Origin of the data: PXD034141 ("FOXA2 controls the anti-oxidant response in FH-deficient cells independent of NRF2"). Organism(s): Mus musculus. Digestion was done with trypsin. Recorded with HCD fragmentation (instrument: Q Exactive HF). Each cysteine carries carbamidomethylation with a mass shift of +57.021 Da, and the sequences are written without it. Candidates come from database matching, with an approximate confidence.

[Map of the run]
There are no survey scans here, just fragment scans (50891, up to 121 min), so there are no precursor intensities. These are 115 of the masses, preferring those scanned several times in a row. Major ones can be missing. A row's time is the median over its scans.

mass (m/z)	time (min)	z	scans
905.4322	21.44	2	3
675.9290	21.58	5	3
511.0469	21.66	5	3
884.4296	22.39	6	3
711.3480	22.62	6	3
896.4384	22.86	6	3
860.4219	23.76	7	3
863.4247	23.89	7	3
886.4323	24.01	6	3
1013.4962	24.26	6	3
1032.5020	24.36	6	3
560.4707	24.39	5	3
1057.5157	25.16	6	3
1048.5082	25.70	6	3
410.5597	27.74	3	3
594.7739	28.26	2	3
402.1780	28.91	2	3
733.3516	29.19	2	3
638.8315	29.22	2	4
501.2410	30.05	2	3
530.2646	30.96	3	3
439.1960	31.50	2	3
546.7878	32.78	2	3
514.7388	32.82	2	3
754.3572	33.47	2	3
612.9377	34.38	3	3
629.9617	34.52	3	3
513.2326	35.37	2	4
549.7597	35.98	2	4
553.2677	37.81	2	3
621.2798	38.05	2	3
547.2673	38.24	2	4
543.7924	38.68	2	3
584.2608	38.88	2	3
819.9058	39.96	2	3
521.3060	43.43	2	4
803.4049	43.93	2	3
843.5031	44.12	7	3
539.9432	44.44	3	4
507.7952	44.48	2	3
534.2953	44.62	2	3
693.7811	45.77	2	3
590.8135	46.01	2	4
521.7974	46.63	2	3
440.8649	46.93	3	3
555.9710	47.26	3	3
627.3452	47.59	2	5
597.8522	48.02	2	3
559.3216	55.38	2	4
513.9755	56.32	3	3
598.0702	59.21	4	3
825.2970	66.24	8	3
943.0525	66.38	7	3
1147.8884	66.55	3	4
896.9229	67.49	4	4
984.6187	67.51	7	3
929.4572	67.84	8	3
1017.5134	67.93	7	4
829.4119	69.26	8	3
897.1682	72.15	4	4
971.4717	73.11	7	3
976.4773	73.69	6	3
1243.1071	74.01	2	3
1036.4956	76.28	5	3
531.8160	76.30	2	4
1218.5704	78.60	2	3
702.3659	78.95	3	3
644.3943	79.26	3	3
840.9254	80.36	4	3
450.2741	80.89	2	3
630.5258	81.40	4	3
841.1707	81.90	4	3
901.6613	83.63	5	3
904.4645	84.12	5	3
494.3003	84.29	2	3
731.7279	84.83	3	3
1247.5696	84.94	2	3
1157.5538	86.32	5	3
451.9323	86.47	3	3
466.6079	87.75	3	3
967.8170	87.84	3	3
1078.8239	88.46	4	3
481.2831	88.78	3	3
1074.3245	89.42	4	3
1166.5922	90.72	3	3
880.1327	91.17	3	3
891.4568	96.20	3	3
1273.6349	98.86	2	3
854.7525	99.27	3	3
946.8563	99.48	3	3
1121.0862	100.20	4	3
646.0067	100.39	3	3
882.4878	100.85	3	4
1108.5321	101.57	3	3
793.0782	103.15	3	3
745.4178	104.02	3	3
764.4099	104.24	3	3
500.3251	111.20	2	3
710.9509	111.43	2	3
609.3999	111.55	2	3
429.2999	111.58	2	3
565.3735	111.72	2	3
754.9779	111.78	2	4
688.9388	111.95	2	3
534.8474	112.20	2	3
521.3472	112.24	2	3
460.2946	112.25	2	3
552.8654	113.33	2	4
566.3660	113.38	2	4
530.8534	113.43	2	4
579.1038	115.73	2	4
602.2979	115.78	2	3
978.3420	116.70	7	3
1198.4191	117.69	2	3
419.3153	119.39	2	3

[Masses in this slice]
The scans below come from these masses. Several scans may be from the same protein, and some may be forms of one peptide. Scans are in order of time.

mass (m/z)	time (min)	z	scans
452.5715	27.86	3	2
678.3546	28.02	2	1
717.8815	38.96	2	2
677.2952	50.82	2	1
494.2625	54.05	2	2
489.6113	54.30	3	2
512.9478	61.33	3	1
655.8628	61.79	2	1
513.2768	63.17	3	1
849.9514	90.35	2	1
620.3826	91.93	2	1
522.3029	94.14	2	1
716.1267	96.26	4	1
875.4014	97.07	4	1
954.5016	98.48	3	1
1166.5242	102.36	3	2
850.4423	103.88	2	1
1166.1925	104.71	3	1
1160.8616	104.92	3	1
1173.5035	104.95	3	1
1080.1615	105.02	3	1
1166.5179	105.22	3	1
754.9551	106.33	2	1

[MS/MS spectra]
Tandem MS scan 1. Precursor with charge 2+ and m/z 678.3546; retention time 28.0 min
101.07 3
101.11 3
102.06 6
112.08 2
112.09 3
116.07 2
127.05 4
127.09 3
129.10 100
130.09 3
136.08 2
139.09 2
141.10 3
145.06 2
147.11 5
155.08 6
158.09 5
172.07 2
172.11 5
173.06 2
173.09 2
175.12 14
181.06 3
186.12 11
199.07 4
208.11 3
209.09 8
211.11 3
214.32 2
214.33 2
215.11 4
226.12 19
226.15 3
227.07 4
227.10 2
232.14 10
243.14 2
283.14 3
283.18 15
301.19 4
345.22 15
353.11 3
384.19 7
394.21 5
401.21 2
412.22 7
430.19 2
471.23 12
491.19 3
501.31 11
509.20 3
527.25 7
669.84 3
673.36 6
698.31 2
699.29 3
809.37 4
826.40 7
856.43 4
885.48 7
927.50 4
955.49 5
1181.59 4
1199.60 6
Top candidate: RAQDASLNVPER
Estimated confidence: high, 90%
Source protein: Myb-binding protein 1A (Mybbp1a, Q7TPV4)
Fragment matches:
imm(Q)	101.07
imm(E)	102.06
imm(R-NH3)	112.09
y1-NH3	158.09
y1	175.12
y3-NH3	384.19
y3	401.21
b4	471.23
precursor-NH3²⁺	669.84
b8	856.43
y8	885.48
a9	927.50
b9	955.49
b11	1181.59
y11	1199.60

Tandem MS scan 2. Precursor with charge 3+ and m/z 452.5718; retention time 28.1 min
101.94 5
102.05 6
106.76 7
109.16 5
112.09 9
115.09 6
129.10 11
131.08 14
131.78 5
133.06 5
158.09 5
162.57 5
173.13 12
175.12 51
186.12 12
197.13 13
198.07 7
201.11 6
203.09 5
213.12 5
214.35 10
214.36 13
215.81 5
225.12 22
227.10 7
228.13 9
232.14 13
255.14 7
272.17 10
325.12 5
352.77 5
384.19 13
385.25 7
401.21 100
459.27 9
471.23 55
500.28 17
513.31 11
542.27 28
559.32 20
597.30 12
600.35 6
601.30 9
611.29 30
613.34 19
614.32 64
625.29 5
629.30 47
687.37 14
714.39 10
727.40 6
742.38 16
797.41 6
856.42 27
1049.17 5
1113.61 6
The same neutral mass as scan 1, at another charge and at about the same time. Recurring here: scan 1's b4, b8, y1 and y3.
Top candidate: RAQDASLNVPER
Estimated confidence: very high, 99%
Source protein: Myb-binding protein 1A (Mybbp1a, Q7TPV4)
Fragment matches:
imm(E)	102.05
imm(R-NH3)	112.09
y1-NH3	158.09
y1	175.12
internal VP	197.13
y3²⁺	201.11
internal PE	227.10
internal LN	228.13
y3-NH3	384.19
y3	401.21
b4	471.23
y4	500.28
b5	542.27
y5-NH3	597.30
a6	601.30
b6-H2O	611.29
y5	614.32
b6	629.30
a7	714.39
y6	727.40
b7	742.38
y7-NH3	797.41
b8	856.42

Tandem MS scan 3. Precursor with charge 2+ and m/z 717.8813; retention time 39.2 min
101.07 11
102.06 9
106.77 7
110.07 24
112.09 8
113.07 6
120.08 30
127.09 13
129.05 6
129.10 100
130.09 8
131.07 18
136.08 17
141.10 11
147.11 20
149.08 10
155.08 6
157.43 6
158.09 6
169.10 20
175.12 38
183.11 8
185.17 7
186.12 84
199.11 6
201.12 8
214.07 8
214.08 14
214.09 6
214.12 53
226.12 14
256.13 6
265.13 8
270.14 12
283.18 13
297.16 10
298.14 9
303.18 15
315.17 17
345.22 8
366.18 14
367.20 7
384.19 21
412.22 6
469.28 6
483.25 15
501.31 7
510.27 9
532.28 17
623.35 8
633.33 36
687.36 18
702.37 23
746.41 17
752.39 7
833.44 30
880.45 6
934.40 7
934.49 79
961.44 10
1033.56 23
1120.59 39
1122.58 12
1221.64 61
Top candidate: NVTSVTSLTTQQR
Estimated confidence: very high, 99%
Source protein: Myb-binding protein 1A (Mybbp1a, Q7TPV4)
Fragment matches:
imm(Q)	101.07
imm(R-NH3)	112.09
y1-NH3	158.09
y1	175.12
internal VT-H2O	183.11
a2	186.12
internal VT	201.12
b2	214.12
b3-H2O	297.16
b3-NH3	298.14
y2	303.18
b3	315.17
b4-H2O	384.19
b5-H2O	483.25
y4	532.28
y5	633.33
y6	746.41
y7	833.44
y8	934.49
y9	1033.56
y10	1120.59
y11	1221.64

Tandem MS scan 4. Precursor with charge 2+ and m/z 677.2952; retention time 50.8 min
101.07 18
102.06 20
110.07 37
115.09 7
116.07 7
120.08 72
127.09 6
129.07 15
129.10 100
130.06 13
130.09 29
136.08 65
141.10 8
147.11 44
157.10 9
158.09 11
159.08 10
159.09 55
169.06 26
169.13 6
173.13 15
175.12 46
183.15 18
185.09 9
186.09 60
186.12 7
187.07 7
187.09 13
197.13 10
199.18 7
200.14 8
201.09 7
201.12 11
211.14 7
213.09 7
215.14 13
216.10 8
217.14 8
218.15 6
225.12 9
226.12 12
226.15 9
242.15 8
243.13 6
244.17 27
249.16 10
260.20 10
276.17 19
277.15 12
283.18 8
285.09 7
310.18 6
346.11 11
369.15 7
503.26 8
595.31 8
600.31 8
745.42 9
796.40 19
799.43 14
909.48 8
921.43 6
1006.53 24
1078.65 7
Top candidate: [-17.0265]-QAWDQM[+15.9949]M[+15.9949]STLK
Estimated confidence: high, 90%
Source protein: Myb-binding protein 1A (Mybbp1a, Q7TPV4)
Fragment matches:
imm(Q)	101.07
y1-H2O	129.10
y1-NH3	130.09
y1	147.11
imm(W)	159.09
y2	260.20
b3	369.15
y5	595.31
y8-CH4SO	921.43

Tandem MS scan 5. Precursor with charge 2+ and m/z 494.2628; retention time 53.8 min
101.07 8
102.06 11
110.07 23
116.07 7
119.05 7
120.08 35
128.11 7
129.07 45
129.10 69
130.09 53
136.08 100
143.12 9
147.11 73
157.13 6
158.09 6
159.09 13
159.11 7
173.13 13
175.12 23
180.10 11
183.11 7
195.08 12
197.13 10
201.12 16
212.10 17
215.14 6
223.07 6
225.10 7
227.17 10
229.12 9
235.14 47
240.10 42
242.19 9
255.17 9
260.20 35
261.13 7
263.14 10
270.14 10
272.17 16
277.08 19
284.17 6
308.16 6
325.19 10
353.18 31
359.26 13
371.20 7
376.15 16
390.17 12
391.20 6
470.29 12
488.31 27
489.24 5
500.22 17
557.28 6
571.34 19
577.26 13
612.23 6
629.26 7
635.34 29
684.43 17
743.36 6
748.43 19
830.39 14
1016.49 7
Top candidate: [-17.0265]-QQLM[+15.9949]EVLK
Estimated confidence: very high, 99%
Source protein: Myb-binding protein 1A (Mybbp1a, Q7TPV4)
Fragment matches:
imm(Q)	101.07
imm(E)	102.06
y1-H2O	129.10
y1-NH3	130.09
y1	147.11
a2	212.10
b2-NH3	223.07
b2	240.10
y2-H2O	242.19
y2	260.20
a3	325.19
b3	353.18
y3	359.26
internal M[+15.9949]EV	376.15
internal LM[+15.9949]E	390.17
y4-H2O	470.29
y4	488.31
internal LM[+15.9949]EV	489.24
b4	500.22
y5-CH4SO	571.34
b5-NH3	612.23
b5	629.26
y5	635.34
y6-CH4SO	684.43
y6	748.43

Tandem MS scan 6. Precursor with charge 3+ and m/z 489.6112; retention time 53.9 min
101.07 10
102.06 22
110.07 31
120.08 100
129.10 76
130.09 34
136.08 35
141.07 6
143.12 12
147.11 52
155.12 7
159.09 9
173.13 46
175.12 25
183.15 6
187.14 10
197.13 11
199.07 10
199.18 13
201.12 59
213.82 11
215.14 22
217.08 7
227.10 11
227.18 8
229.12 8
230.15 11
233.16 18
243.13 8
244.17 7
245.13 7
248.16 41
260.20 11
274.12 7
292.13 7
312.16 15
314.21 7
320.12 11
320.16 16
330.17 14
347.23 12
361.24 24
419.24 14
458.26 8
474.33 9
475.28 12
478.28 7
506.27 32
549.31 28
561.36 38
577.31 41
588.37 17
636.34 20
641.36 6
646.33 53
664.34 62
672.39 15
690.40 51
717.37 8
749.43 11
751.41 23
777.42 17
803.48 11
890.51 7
Top candidate: RVYSASLESLLTK
Estimated confidence: very high, 99%
Source protein: Myb-binding protein 1A (Mybbp1a, Q7TPV4)
Fragment matches:
imm(E)	102.06
b2-NH3²⁺	120.08
y1-H2O	129.10
y1-NH3	130.09
imm(Y)	136.08
y1	147.11
internal SL-CO	173.13
internal LT-CO	187.14
internal LT-H2O	197.13
internal ES-H2O	199.07
internal LL-CO	199.18
internal SL	201.12
internal LT	215.14
internal ES	217.08
internal LL	227.18
y2-H2O	230.15
internal LE	243.13
y2	248.16
internal SLE-H2O	312.16
internal SLL	314.21
internal SLE	330.17
y3	361.24
b3	419.24
y4	474.33
a4	478.28
b4	506.27
a5	549.31
y5	561.36
b5	577.31
a6	636.34
b6-H2O	646.33
b6	664.34
y6-H2O	672.39
y6	690.40
a7	749.43
b7	777.42
y7	803.48
y8	890.51

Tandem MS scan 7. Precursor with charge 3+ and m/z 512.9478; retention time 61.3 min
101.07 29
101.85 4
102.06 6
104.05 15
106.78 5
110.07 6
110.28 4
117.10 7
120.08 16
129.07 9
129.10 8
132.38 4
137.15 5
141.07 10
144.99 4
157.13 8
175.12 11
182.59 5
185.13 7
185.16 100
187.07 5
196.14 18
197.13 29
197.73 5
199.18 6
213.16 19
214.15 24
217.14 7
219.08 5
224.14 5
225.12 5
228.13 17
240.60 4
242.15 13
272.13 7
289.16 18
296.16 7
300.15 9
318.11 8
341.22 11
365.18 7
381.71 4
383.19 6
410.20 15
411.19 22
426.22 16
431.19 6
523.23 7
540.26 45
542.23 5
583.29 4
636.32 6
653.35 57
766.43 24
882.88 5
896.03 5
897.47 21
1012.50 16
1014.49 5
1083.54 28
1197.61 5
Top candidate: LVQLADMLLNHNR
Estimated confidence: very high, 99%
Source protein: Myb-binding protein 1A (Mybbp1a, Q7TPV4)
Fragment matches:
imm(Q)	101.07
imm(M)	104.05
imm(H)	110.07
internal LA-CO	157.13
y1	175.12
internal LA	185.13
a2	185.16
internal AD	187.07
b2	213.16
internal QL-CO	214.15
internal VQ	228.13
internal QL	242.15
y2-NH3	272.13
y2	289.16
internal LAD	300.15
internal ADM	318.11
b3	341.22
y3	426.22
internal LADM	431.19
y4-NH3	523.23
y4	540.26
y5-NH3	636.32
y5	653.35
y6	766.43
y7	897.47
y8	1012.50
y9	1083.54

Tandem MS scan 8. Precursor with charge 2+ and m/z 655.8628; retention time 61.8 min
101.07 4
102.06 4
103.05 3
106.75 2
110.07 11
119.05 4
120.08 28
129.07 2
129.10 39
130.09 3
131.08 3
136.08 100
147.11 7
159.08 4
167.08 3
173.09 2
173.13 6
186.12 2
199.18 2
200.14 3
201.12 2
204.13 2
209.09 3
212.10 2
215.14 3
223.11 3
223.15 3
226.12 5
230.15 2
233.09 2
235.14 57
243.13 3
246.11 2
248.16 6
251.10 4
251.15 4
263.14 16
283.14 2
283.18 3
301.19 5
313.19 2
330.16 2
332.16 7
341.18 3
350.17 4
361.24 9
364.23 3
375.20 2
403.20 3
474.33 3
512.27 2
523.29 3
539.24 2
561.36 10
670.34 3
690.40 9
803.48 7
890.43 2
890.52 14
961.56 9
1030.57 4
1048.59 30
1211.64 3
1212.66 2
Against scan 6, this peptide measures about 156.10 Da lighter. The peaks in common include that scan's y1, y2, y3, y4, y5, y6, y7 and y8. Shifted by that mass: that scan's b3 to 263.14 (b2 here), b4 to 350.17 (b3 here).
Top candidate: VYSASLESLLTK
Estimated confidence: very high, 99%
Source protein: Myb-binding protein 1A (Mybbp1a, Q7TPV4)
Fragment matches:
imm(E)	102.06
y1-H2O	129.10
y1-NH3	130.09
internal SA-CO	131.08
imm(Y)	136.08
y1	147.11
internal SA	159.08
internal SL-CO	173.13
internal SL	201.12
internal LT	215.14
internal YS-CO	223.11
y2-H2O	230.15
internal YS-H2O	233.09
a2	235.14
internal LE	243.13
internal SAS	246.11
y2	248.16
internal YS	251.10
b2	263.14
internal SLE	330.16
b3-H2O	332.16
b3	350.17
y3	361.24
b4-H2O	403.20
y4	474.33
y5	561.36
y6	690.40
y7	803.48
y8	890.52
y9	961.56
y10-H2O	1030.57
y10	1048.59
y11	1211.64

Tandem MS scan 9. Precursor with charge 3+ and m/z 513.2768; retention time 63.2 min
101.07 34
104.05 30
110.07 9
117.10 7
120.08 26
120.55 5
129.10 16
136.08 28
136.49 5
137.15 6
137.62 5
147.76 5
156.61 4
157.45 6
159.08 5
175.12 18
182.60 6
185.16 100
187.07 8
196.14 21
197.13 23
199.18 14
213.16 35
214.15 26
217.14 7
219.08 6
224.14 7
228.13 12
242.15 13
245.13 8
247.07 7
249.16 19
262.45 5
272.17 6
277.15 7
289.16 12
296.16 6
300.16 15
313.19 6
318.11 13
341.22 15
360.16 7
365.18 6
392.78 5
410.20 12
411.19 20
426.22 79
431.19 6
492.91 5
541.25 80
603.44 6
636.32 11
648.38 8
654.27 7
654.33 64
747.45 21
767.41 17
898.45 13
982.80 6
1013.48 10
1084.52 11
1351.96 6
Against scan 7, this peptide measures about 0.99 Da heavier. The peaks in common include scan 7's b2, b3, y1, y2 and y3. Shifted by that mass: that scan's y4 to 541.25, y5 to 654.33, y6 to 767.41, y7 to 898.45, y8 to 1013.48.
Top candidate: LVQLADMLLN[+0.9840]HNR
Estimated confidence: very high, 99%
Source protein: Myb-binding protein 1A (Mybbp1a, Q7TPV4)
Fragment matches:
imm(Q)	101.07
imm(M)	104.05
imm(H)	110.07
internal AD-CO	159.08
y1	175.12
a2	185.16
internal AD	187.07
b2	213.16
internal QL-CO	214.15
internal ML-CO	217.14
internal DM-CO	219.08
internal VQ	228.13
internal QL	242.15
internal ML	245.13
internal DM	247.07
y2	289.16
internal LAD	300.16
internal QLA	313.19
internal ADM	318.11
b3	341.22
internal DML	360.16
y3	426.22
internal LADM	431.19
y4	541.25
y5	654.33
y6	767.41
y7	898.45
y8	1013.48
y9	1084.52

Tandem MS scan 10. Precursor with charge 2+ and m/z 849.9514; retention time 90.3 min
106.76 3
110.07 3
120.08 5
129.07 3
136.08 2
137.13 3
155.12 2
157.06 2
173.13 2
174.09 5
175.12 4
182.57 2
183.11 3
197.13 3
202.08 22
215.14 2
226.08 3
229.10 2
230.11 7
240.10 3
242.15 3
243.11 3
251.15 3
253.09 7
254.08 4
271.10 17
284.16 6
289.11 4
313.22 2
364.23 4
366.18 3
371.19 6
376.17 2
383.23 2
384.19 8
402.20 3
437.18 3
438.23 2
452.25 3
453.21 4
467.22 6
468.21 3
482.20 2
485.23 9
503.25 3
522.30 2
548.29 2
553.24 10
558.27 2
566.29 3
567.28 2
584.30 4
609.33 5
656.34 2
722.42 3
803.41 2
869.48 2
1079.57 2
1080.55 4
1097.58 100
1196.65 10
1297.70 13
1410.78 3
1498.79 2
Top candidate: NSSLTVPMFLSLFSR
Estimated confidence: very high, 99%
Source protein: Myb-binding protein 1A (Mybbp1a, Q7TPV4)
Fragment matches:
imm(F)	120.08
a2	174.09
y1	175.12
internal VP	197.13
b2	202.08
internal LT	215.14
internal PM	229.10
b3-H2O	271.10
b3	289.11
internal PMF	376.17
b4-H2O	384.19
b4	402.20
b5-H2O	485.23
b5	503.25
y4	522.30
b6-H2O	584.30
y5	609.33
y6	722.42
y7	869.48
y9-H2O	1079.57
y9-NH3	1080.55
y9	1097.58
y10	1196.65
y11	1297.70
y12	1410.78

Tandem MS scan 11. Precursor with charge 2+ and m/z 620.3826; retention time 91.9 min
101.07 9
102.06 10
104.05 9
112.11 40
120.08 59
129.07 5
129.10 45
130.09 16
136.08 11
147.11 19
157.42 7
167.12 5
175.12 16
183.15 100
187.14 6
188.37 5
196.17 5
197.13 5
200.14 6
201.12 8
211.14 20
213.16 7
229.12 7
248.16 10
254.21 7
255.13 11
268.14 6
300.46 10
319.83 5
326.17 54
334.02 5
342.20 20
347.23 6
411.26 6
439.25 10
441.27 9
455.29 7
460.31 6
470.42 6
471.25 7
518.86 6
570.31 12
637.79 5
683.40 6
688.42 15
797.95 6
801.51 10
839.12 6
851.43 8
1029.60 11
Top candidate: [+26.0157]-ALDLIEVLVTK
Estimated confidence: high, 85%
Not ruled out: another sequence or form (very low, 15%)
Source protein: Myb-binding protein 1A (Mybbp1a, Q7TPV4)
Fragment matches:
imm(E)	102.06
y1-H2O	129.10
y1-NH3	130.09
y1	147.11
a2	183.15
internal VT	201.12
b2	211.14
internal VL	213.16
internal LD	229.12
y2	248.16
b3	326.17
internal LDL	342.20
y3	347.23
a4	411.26
b4	439.25
internal EVLV	441.27
internal LDLI	455.29
y4	460.31
internal DLIE	471.25
y6	688.42
y7	801.51
y9	1029.60

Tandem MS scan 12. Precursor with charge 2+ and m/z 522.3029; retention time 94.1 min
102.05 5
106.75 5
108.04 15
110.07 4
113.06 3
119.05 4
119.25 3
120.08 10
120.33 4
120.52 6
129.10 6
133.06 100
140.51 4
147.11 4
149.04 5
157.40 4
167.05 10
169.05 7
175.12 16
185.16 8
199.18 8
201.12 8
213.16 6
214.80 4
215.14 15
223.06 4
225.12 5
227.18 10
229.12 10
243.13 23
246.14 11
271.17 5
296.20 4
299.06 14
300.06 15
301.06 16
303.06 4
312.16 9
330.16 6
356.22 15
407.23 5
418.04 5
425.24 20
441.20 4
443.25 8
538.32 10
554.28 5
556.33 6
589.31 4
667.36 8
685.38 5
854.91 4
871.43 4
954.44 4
Top candidate: ELSILELLN
Estimated confidence: very high, 99%
Source protein: Myb-binding protein 1A (Mybbp1a, Q7TPV4)
Fragment matches:
a1	102.05
y1	133.06
internal IL-CO	199.18
internal LS	201.12
a2	215.14
b2-H2O	225.12
internal IL	227.18
y2-NH3	229.12
b2	243.13
y2	246.14
b3-H2O	312.16
b3	330.16
internal ILE	356.22
b4-H2O	425.24
b4	443.25
b5-H2O	538.32
b5	556.33
b6-H2O	667.36
b6	685.38

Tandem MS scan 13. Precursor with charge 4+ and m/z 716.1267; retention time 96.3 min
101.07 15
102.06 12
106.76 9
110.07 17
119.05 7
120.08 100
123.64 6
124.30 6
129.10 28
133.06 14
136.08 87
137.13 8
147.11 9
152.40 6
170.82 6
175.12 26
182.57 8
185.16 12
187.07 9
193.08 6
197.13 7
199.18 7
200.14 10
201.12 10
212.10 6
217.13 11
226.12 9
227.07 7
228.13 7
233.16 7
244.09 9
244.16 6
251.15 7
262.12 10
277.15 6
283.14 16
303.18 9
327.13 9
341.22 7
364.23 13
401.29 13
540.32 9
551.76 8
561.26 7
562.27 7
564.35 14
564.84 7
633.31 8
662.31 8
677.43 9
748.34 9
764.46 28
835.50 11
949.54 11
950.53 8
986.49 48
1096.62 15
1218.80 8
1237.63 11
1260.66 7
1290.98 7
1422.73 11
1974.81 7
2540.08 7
Top candidate: LVQQAGSQADASVALYYFNASLYLLR
Estimated confidence: high, 90%
Source protein: Myb-binding protein 1A (Mybbp1a, Q7TPV4)
Fragment matches:
imm(Q)	101.07
imm(F)	120.08
imm(Y)	136.08
y1	175.12
a2	185.16
internal AD	187.07
internal VQ-CO	200.14
internal SL	201.12
internal VQ	228.13
internal FN	262.12
internal LY	277.15
internal YY	327.13
b3	341.22
y3	401.29
b5	540.32
y4	564.35
y5	677.43
y6	764.46
y7	835.50
y8	949.54
y9	1096.62
y11	1422.73

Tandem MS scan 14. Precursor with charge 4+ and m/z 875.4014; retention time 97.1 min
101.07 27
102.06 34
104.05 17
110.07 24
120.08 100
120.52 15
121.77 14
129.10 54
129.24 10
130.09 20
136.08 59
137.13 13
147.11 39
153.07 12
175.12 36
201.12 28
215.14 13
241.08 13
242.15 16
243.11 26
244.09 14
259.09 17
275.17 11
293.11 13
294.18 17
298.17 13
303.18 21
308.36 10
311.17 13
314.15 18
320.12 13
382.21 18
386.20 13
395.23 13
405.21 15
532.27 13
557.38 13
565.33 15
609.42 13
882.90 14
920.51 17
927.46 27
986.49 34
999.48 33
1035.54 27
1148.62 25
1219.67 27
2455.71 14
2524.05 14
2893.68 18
Top candidate: AGNALGGVDNEEEEELGDEAMM[+15.9949]ALDQNLASLFK selected as M+2
Estimated confidence: low, 45%
Not ruled out: AGNALGGVDNEEEEELGDEAM[+15.9949]MALDQNLASLFK selected as M+2 (low, 40%); another sequence or form (very low, 15%)
Source protein: Myb-binding protein 1A (Mybbp1a, Q7TPV4)
Fragment matches, taking the likeliest candidate:
a2	101.07
imm(E)	102.06
imm(M)	104.05
imm(F)	120.08
y1-H2O	129.10
y1-NH3	130.09
y1	147.11
internal ALG	242.15
b3	243.11
y2	294.18
b4	314.15
internal NLAS	386.20
y5	565.33
y8	920.51
y9	1035.54
y10	1148.62
y11	1219.67

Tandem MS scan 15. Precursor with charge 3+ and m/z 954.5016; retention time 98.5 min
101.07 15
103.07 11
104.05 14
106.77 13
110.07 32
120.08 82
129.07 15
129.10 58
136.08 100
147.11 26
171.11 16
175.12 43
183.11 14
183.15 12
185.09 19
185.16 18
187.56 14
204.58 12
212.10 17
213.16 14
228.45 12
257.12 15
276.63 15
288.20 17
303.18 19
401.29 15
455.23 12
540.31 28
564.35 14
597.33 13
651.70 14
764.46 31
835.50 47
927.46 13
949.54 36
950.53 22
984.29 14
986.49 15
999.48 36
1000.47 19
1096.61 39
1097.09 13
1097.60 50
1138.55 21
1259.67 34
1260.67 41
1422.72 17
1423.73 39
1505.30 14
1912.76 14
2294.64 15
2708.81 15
Same neutral mass as scan 13, in a different charge state, but 2 min later. Recurring here: scan 13's y1, y3, y4, y6, y7, y8, y9 and y11.
Top candidate: LVQQAGSQADASVALYYFNASLYLLR
Estimated confidence: very high, 99%
Source protein: Myb-binding protein 1A (Mybbp1a, Q7TPV4)
Fragment matches:
imm(Q)	101.07
imm(F)	120.08
internal AG	129.07
imm(Y)	136.08
internal VA	171.11
y1	175.12
a2	185.16
b2	213.16
internal QQ	257.12
y2	288.20
y3	401.29
b5	540.31
y4	564.35
b6	597.33
y6	764.46
y7	835.50
y8	949.54
y9	1096.61
y9 iso1	1097.60
b12-H2O	1138.55
y10	1259.67
y10 iso1	1260.67
y11	1422.72

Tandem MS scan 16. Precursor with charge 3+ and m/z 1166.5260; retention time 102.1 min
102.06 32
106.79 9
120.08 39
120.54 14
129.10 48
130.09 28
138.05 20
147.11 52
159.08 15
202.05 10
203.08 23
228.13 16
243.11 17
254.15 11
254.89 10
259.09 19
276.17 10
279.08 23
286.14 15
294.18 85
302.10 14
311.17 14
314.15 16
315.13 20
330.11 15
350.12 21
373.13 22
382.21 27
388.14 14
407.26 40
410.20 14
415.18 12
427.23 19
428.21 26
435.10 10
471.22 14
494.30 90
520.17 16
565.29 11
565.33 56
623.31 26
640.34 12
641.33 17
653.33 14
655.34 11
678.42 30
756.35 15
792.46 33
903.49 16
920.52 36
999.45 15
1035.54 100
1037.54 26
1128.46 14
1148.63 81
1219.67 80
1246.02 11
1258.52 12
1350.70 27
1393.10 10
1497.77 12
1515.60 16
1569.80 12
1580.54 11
Top candidate: AGN[+0.9840]ALGGVDNEEEEELGDEAM[+15.9949]MALDQNLASLFK
Estimated confidence: low, 50%
Not ruled out: AGNALGGVDN[+0.9840]EEEEELGDEAM[+15.9949]MALDQNLASLFK (very low, 5%); another sequence or form (low, 45%)
Source protein: Myb-binding protein 1A (Mybbp1a, Q7TPV4), if the peptide is right
Fragment matches, taking the likeliest candidate:
imm(E)	102.06
imm(F)	120.08
y1-H2O	129.10
y1-NH3	130.09
y1	147.11
internal AS	159.08
internal MA	203.08
internal NL	228.13
internal QN	243.11
internal EE	259.09
y2-H2O	276.17
internal M[+15.9949]M	279.08
internal LGD	286.14
y2	294.18
internal GDE	302.10
b4	315.13
internal AM[+15.9949]M	350.12
internal NEE	373.13
internal EEE	388.14
y3	407.26
b5-H2O	410.20
internal ELGD	415.18
internal QNLA	427.23
b5	428.21
internal LDQN	471.22
y4	494.30
y5	565.33
b8-H2O	623.31
b8	641.33
y6	678.42
b9	756.35
y7	792.46
y8-NH3	903.49
y8	920.52
y9	1035.54
y10	1148.63
y11	1219.67
y12	1350.70
b15	1515.60

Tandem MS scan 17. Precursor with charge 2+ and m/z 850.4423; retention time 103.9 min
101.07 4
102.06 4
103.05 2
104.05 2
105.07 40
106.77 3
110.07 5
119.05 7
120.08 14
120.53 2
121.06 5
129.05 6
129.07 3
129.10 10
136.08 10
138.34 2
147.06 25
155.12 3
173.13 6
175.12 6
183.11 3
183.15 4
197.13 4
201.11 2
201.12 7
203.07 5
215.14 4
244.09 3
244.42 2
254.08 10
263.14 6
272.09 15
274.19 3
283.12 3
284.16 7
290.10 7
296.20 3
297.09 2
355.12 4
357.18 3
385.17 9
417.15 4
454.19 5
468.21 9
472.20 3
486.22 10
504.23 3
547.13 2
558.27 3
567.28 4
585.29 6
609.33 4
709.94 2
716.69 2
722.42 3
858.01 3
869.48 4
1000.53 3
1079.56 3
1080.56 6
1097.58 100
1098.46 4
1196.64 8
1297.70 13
Relative to scan 10, the neutral mass is about 0.98 Da heavier. Shared peaks include scan 10's y1, y5, y6, y7, y9, y10 and y11. Shifted by that mass: that scan's b2 to 203.07, b3 to 290.10, b5 to 504.23.
Top candidate: N[+0.9840]SSLTVPMFLSLFSR
Estimated confidence: very high, 98%
Source protein: Myb-binding protein 1A (Mybbp1a, Q7TPV4)
Fragment matches:
imm(M)	104.05
imm(F)	120.08
internal SL-CO	173.13
y1	175.12
internal SL-H2O	183.11
internal VP	197.13
internal SL	201.12
b2	203.07
internal LT	215.14
b3-H2O	272.09
b3	290.10
b4-H2O	385.17
b5-H2O	486.22
b5	504.23
b6-H2O	585.29
y5	609.33
y6	722.42
y7	869.48
y8	1000.53
y9-H2O	1079.56
y9-NH3	1080.56
y9	1097.58
y10	1196.64
y11	1297.70

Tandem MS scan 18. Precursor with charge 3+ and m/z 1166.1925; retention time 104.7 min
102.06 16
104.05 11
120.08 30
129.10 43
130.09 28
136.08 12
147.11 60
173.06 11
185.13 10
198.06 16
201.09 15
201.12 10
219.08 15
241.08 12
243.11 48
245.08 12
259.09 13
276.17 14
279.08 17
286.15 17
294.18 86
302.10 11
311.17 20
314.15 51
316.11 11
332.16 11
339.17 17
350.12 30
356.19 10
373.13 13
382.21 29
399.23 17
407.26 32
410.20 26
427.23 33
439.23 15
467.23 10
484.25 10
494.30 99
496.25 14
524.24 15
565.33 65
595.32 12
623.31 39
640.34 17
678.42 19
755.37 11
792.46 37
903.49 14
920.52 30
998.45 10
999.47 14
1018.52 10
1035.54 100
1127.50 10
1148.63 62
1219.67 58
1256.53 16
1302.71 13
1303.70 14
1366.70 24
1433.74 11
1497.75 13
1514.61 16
Top candidate: AGNALGGVDNEEEEELGDEAMM[+15.9949]ALDQNLASLFK
Estimated confidence: high, 95%
Source protein: Myb-binding protein 1A (Mybbp1a, Q7TPV4)
Fragment matches:
imm(E)	102.06
imm(M)	104.05
imm(F)	120.08
y1-H2O	129.10
y1-NH3	130.09
y1	147.11
internal GD	173.06
internal AL	185.13
internal EA	201.09
internal SL	201.12
internal M[+15.9949]A	219.08
internal EE-H2O	241.08
b3	243.11
internal DE	245.08
internal EE	259.09
y2-H2O	276.17
internal MM[+15.9949]	279.08
a4	286.15
y2	294.18
internal GDE	302.10
b4	314.15
internal DEA	316.11
internal M[+15.9949]AL	332.16
internal AMM[+15.9949]	350.12
internal QNL	356.19
internal NEE	373.13
a5	399.23
y3	407.26
b5-NH3	410.20
b5	427.23
b6-NH3	467.23
b6	484.25
y4	494.30
b7-NH3	524.24
y5	565.33
b8-NH3	623.31
b8	640.34
y6	678.42
b9	755.37
y7	792.46
y8-NH3	903.49
y8	920.52
b11	998.45
y9-NH3	1018.52
y9	1035.54
b12	1127.50
y10	1148.63
y11	1219.67
b13	1256.53
y12-CH4SO	1302.71
y12-CH4SO iso1	1303.70
y12	1366.70
y13-CH4SO	1433.74
y13	1497.75
b15	1514.61

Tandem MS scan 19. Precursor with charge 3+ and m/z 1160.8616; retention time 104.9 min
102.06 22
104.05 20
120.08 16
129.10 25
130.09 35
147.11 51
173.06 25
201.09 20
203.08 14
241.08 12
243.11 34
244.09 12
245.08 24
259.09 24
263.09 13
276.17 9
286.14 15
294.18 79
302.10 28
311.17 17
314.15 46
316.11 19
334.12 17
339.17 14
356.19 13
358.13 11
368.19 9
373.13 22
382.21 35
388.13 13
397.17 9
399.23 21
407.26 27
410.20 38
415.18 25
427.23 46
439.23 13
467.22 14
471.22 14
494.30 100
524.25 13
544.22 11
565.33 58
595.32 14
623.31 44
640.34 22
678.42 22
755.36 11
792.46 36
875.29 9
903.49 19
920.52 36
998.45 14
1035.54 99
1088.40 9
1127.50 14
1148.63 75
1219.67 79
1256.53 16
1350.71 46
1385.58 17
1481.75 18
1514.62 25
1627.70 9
Relative to scan 18, the neutral mass is about 15.99 Da lighter. Recurring here: that scan's y4, y5, y6, y7, y8, y9, y10 and y11. Shifted by that mass: scan 18's y12 to 1350.71, y13 to 1481.75.
Top candidate: AGNALGGVDNEEEEELGDEAMMALDQNLASLFK
Estimated confidence: very high, 99%
Source protein: Myb-binding protein 1A (Mybbp1a, Q7TPV4)
Fragment matches:
imm(E)	102.06
imm(M)	104.05
imm(F)	120.08
y1-H2O	129.10
y1-NH3	130.09
y1	147.11
internal GD	173.06
internal EA	201.09
internal AM	203.08
internal EE-H2O	241.08
b3	243.11
internal NE	244.09
internal DE	245.08
internal EE	259.09
internal MM	263.09
y2-H2O	276.17
y2	294.18
internal GDE	302.10
b4	314.15
internal DEA	316.11
internal AMM	334.12
internal QNL	356.19
internal DQN	358.13
internal NEE	373.13
internal EEE	388.13
a5	399.23
y3	407.26
b5-NH3	410.20
internal ELGD	415.18
b5	427.23
b6-NH3	467.22
internal LDQN	471.22
y4	494.30
b7-NH3	524.25
y5	565.33
b8-NH3	623.31
b8	640.34
y6	678.42
b9	755.36
y7	792.46
y8-NH3	903.49
y8	920.52
b11	998.45
y9	1035.54
b12	1127.50
y10	1148.63
y11	1219.67
b13	1256.53
y12	1350.71
b14	1385.58
y13	1481.75
b15	1514.62
b16	1627.70

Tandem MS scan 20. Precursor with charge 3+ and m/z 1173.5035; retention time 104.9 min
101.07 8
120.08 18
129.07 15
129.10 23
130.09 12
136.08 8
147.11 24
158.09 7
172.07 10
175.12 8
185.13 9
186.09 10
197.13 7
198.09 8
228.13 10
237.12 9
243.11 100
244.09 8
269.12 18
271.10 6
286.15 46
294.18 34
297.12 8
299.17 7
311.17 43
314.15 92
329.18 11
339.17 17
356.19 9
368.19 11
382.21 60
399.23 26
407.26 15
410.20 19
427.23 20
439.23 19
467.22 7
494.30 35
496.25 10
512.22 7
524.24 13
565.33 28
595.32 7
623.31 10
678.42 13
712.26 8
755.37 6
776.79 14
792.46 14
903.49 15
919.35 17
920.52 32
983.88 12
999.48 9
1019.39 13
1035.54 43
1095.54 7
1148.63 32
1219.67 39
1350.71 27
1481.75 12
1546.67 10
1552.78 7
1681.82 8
Against scan 19, this peptide measures about 37.93 Da heavier. Shared peaks include that scan's y6, y7, y8, y9, y10, y11, y12 and y13.
Top candidate: AGNALGGVDNEEEEELGDEAMMALDQNLASLFK with a calcium ion in place of two protons (+37.947 Da) (unlocalised)
Estimated confidence: high, 90%
Source protein: Myb-binding protein 1A (Mybbp1a, Q7TPV4)
Fragment matches:
a2	101.07
imm(F)	120.08
b2	129.07
y1-H2O	129.10
y1-NH3	130.09
y1	147.11
internal NA-CO	158.09
internal GN	172.07
internal AL	185.13
internal NA	186.09
internal NL	228.13
b3	243.11
internal DQ	244.09
a4	286.15
y2	294.18
b4-NH3	297.12
internal NAL	299.17
b4	314.15
internal QNL	356.19
a5	399.23
y3	407.26
b5-NH3	410.20
b5	427.23
b6-NH3	467.22
y4	494.30
b7-NH3	524.24
y5	565.33
b8-NH3	623.31
y6	678.42
b9	755.37
y7	792.46
y8-NH3	903.49
y8	920.52
y9	1035.54
y10	1148.63
y11	1219.67
y12	1350.71
y13	1481.75
y28²⁺	1546.67
y14	1552.78
y15	1681.82

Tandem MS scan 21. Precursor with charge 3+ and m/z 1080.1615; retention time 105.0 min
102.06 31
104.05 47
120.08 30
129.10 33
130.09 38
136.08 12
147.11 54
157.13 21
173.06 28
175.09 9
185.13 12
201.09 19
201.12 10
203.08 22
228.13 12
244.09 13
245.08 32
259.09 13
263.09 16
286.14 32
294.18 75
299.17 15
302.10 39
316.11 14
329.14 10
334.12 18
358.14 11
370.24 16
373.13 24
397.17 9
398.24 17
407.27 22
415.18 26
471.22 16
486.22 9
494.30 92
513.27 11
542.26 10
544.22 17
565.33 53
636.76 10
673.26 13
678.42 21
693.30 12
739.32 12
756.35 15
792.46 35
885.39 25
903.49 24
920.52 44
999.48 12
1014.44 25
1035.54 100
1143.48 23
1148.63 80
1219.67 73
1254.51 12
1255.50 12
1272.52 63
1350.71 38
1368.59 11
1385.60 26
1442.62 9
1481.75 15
Relative to scan 19, this peptide measures about 242.10 Da lighter. Recurring here: that scan's y6, y7, y8, y9, y10, y11, y12 and y13. Moved by the same mass: scan 19's b5 to 185.13 (b2 here), b8 to 398.24 (b5 here), b9 to 513.27 (b6 here), b11 to 756.35 (b8 here), b12 to 885.39 (b9 here).
Top candidate: ALGGVDNEEEEELGDEAMMALDQNLASLFK
Estimated confidence: very high, 99%
Source protein: Myb-binding protein 1A (Mybbp1a, Q7TPV4)
Fragment matches:
imm(E)	102.06
imm(M)	104.05
imm(F)	120.08
y1-H2O	129.10
y1-NH3	130.09
y1	147.11
a2	157.13
internal GD	173.06
internal AM-CO	175.09
b2	185.13
internal EA	201.09
internal SL	201.12
internal AM	203.08
internal NL	228.13
internal NE	244.09
internal DE	245.08
internal EE	259.09
internal MM	263.09
internal LGD	286.14
y2	294.18
b4	299.17
internal GDE	302.10
internal DEA	316.11
internal VDN	329.14
internal AMM	334.12
internal DQN	358.14
a5	370.24
internal NEE	373.13
b5	398.24
y3	407.27
internal ELGD	415.18
internal LDQN	471.22
y4	494.30
b6	513.27
y5	565.33
y6	678.42
b8-NH3	739.32
b8	756.35
y7	792.46
b9	885.39
y8-NH3	903.49
y8	920.52
b10	1014.44
y9	1035.54
b11	1143.48
y10	1148.63
y11	1219.67
b12-H2O	1254.51
b12-NH3	1255.50
b12	1272.52
y12	1350.71
b13-NH3	1368.59
b13	1385.60
b14	1442.62
y13	1481.75

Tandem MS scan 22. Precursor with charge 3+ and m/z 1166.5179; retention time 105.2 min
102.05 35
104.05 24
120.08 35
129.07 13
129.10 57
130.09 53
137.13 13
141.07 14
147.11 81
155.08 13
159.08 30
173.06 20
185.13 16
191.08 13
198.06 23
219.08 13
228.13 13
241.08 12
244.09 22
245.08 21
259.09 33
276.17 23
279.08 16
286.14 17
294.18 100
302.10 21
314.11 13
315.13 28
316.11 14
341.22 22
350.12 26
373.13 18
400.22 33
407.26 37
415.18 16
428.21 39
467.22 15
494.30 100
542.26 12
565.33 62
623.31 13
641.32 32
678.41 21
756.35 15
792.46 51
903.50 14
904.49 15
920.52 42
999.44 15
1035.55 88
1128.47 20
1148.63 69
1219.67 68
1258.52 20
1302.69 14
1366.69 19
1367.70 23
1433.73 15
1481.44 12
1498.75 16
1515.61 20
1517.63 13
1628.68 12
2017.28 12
Against scan 18, this peptide measures about 0.98 Da heavier. The peaks in common include scan 18's y5, y6, y7, y8, y9, y10, y11 and y12. Moved by the same mass: that scan's b3 to 244.09, b4 to 315.13, b5 to 428.21, b8 to 641.32, b9 to 756.35.
Top candidate: AGN[+0.9840]ALGGVDNEEEEELGDEAMM[+15.9949]ALDQNLASLFK
Estimated confidence: high, 85%
Not ruled out: AGN[+0.9840]ALGGVDNEEEEELGDEAM[+15.9949]MALDQNLASLFK (very low, 10%)
Source protein: Myb-binding protein 1A (Mybbp1a, Q7TPV4)
Fragment matches, taking the likeliest candidate:
imm(E)	102.05
imm(M)	104.05
imm(F)	120.08
b2	129.07
y1-H2O	129.10
y1-NH3	130.09
internal AS-H2O	141.07
y1	147.11
internal AS	159.08
internal GN[+0.9840]	173.06
internal AL	185.13
internal M[+15.9949]A-CO	191.08
internal M[+15.9949]A	219.08
internal NL	228.13
internal EE-H2O	241.08
b3	244.09
internal DE	245.08
internal EE	259.09
y2-H2O	276.17
internal MM[+15.9949]	279.08
internal LGD	286.14
y2	294.18
internal GDE	302.10
b4	315.13
internal DEA	316.11
internal AMM[+15.9949]	350.12
internal NEE	373.13
a5	400.22
y3	407.26
internal ELGD	415.18
b5	428.21
b6-H2O	467.22
y4	494.30
b7	542.26
y5	565.33
b8-H2O	623.31
b8	641.32
y6	678.41
b9	756.35
y7	792.46
y8-NH3	903.50
y8	920.52
b11	999.44
y9	1035.55
b12	1128.47
y10	1148.63
y11	1219.67
y12	1366.69
y12 iso1	1367.70
y13-CH4SO	1433.73
b15	1515.61
b16	1628.68

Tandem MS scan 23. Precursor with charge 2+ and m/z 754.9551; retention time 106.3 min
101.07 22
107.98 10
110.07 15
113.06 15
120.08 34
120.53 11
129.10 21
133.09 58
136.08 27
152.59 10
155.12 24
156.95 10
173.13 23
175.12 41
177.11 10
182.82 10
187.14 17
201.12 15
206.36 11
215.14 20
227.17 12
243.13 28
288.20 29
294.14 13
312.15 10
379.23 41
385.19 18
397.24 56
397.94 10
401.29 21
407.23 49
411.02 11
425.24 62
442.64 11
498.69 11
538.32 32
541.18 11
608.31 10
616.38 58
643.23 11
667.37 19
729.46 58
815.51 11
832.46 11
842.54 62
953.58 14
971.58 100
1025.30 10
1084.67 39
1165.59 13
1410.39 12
Top candidate: ELS[-18.0106]ILELLNTLLR
Estimated confidence: high, 85%
Not ruled out: another sequence or form (very low, 15%)
Source protein: Myb-binding protein 1A (Mybbp1a, Q7TPV4)
Fragment matches:
y1	175.12
a2	215.14
internal IL	227.17
b2	243.13
y2	288.20
b3-H2O	294.14
b3	312.15
a4	397.24
y3	401.29
b4-H2O	407.23
b4	425.24
b5	538.32
y5	616.38
b6	667.37
y6	729.46
y7	842.54
y8-H2O	953.58
y8	971.58
y9	1084.67

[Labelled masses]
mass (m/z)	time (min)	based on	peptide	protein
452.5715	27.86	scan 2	RAQDASLNVPER	Mybbp1a
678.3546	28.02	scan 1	RAQDASLNVPER	Mybbp1a
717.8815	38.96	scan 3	NVTSVTSLTTQQR	Mybbp1a
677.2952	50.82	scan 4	[-17.0265]-QAWDQM[+15.9949]M[+15.9949]STLK	Mybbp1a
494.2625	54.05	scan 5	[-17.0265]-QQLM[+15.9949]EVLK	Mybbp1a
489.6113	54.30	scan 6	RVYSASLESLLTK	Mybbp1a
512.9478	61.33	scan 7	LVQLADMLLNHNR	Mybbp1a
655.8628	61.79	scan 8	VYSASLESLLTK	Mybbp1a
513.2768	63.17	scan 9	LVQLADMLLN[+0.9840]HNR	Mybbp1a
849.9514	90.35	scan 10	NSSLTVPMFLSLFSR	Mybbp1a
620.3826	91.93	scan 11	[+26.0157]-ALDLIEVLVTK	Mybbp1a
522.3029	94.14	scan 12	ELSILELLN	Mybbp1a
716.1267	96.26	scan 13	LVQQAGSQADASVALYYFNASLYLLR	Mybbp1a
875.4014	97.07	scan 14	AGNALGGVDNEEEEELGDEAMM[+15.9949]ALDQNLASLFK selected as M+2 (site uncertain)	Mybbp1a
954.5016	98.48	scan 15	LVQQAGSQADASVALYYFNASLYLLR	Mybbp1a
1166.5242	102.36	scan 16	AGN[+0.9840]ALGGVDNEEEEELGDEAM[+15.9949]MALDQNLASLFK (uncertain)	Mybbp1a, if the peptide is right
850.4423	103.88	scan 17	N[+0.9840]SSLTVPMFLSLFSR	Mybbp1a
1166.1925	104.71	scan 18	AGNALGGVDNEEEEELGDEAMM[+15.9949]ALDQNLASLFK	Mybbp1a
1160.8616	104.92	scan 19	AGNALGGVDNEEEEELGDEAMMALDQNLASLFK	Mybbp1a
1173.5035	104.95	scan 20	AGNALGGVDNEEEEELGDEAMMALDQNLASLFK with a calcium ion in place of two protons (+37.947 Da); the site is not settled	Mybbp1a
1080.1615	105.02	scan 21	ALGGVDNEEEEELGDEAMMALDQNLASLFK	Mybbp1a
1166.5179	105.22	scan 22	AGN[+0.9840]ALGGVDNEEEEELGDEAMM[+15.9949]ALDQNLASLFK (site uncertain)	Mybbp1a
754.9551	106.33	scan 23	ELS[-18.0106]ILELLNTLLR	Mybbp1a

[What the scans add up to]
- Scans 1, 2, 3, 4, 5, 6, 7, 8, 9, 10, 11, 12, 13, 14, 15, 17, 18, 19, 20, 21, 22 and 23: 14 peptides of Myb-binding protein 1A (Mybbp1a, Q7TPV4). These scans cover residues 430-441, 543-579, 757-797, 827-837, 907-932, 971-983, 985-999 and 1079-1091 of its 1344 residues. Scan 16 may belong here too.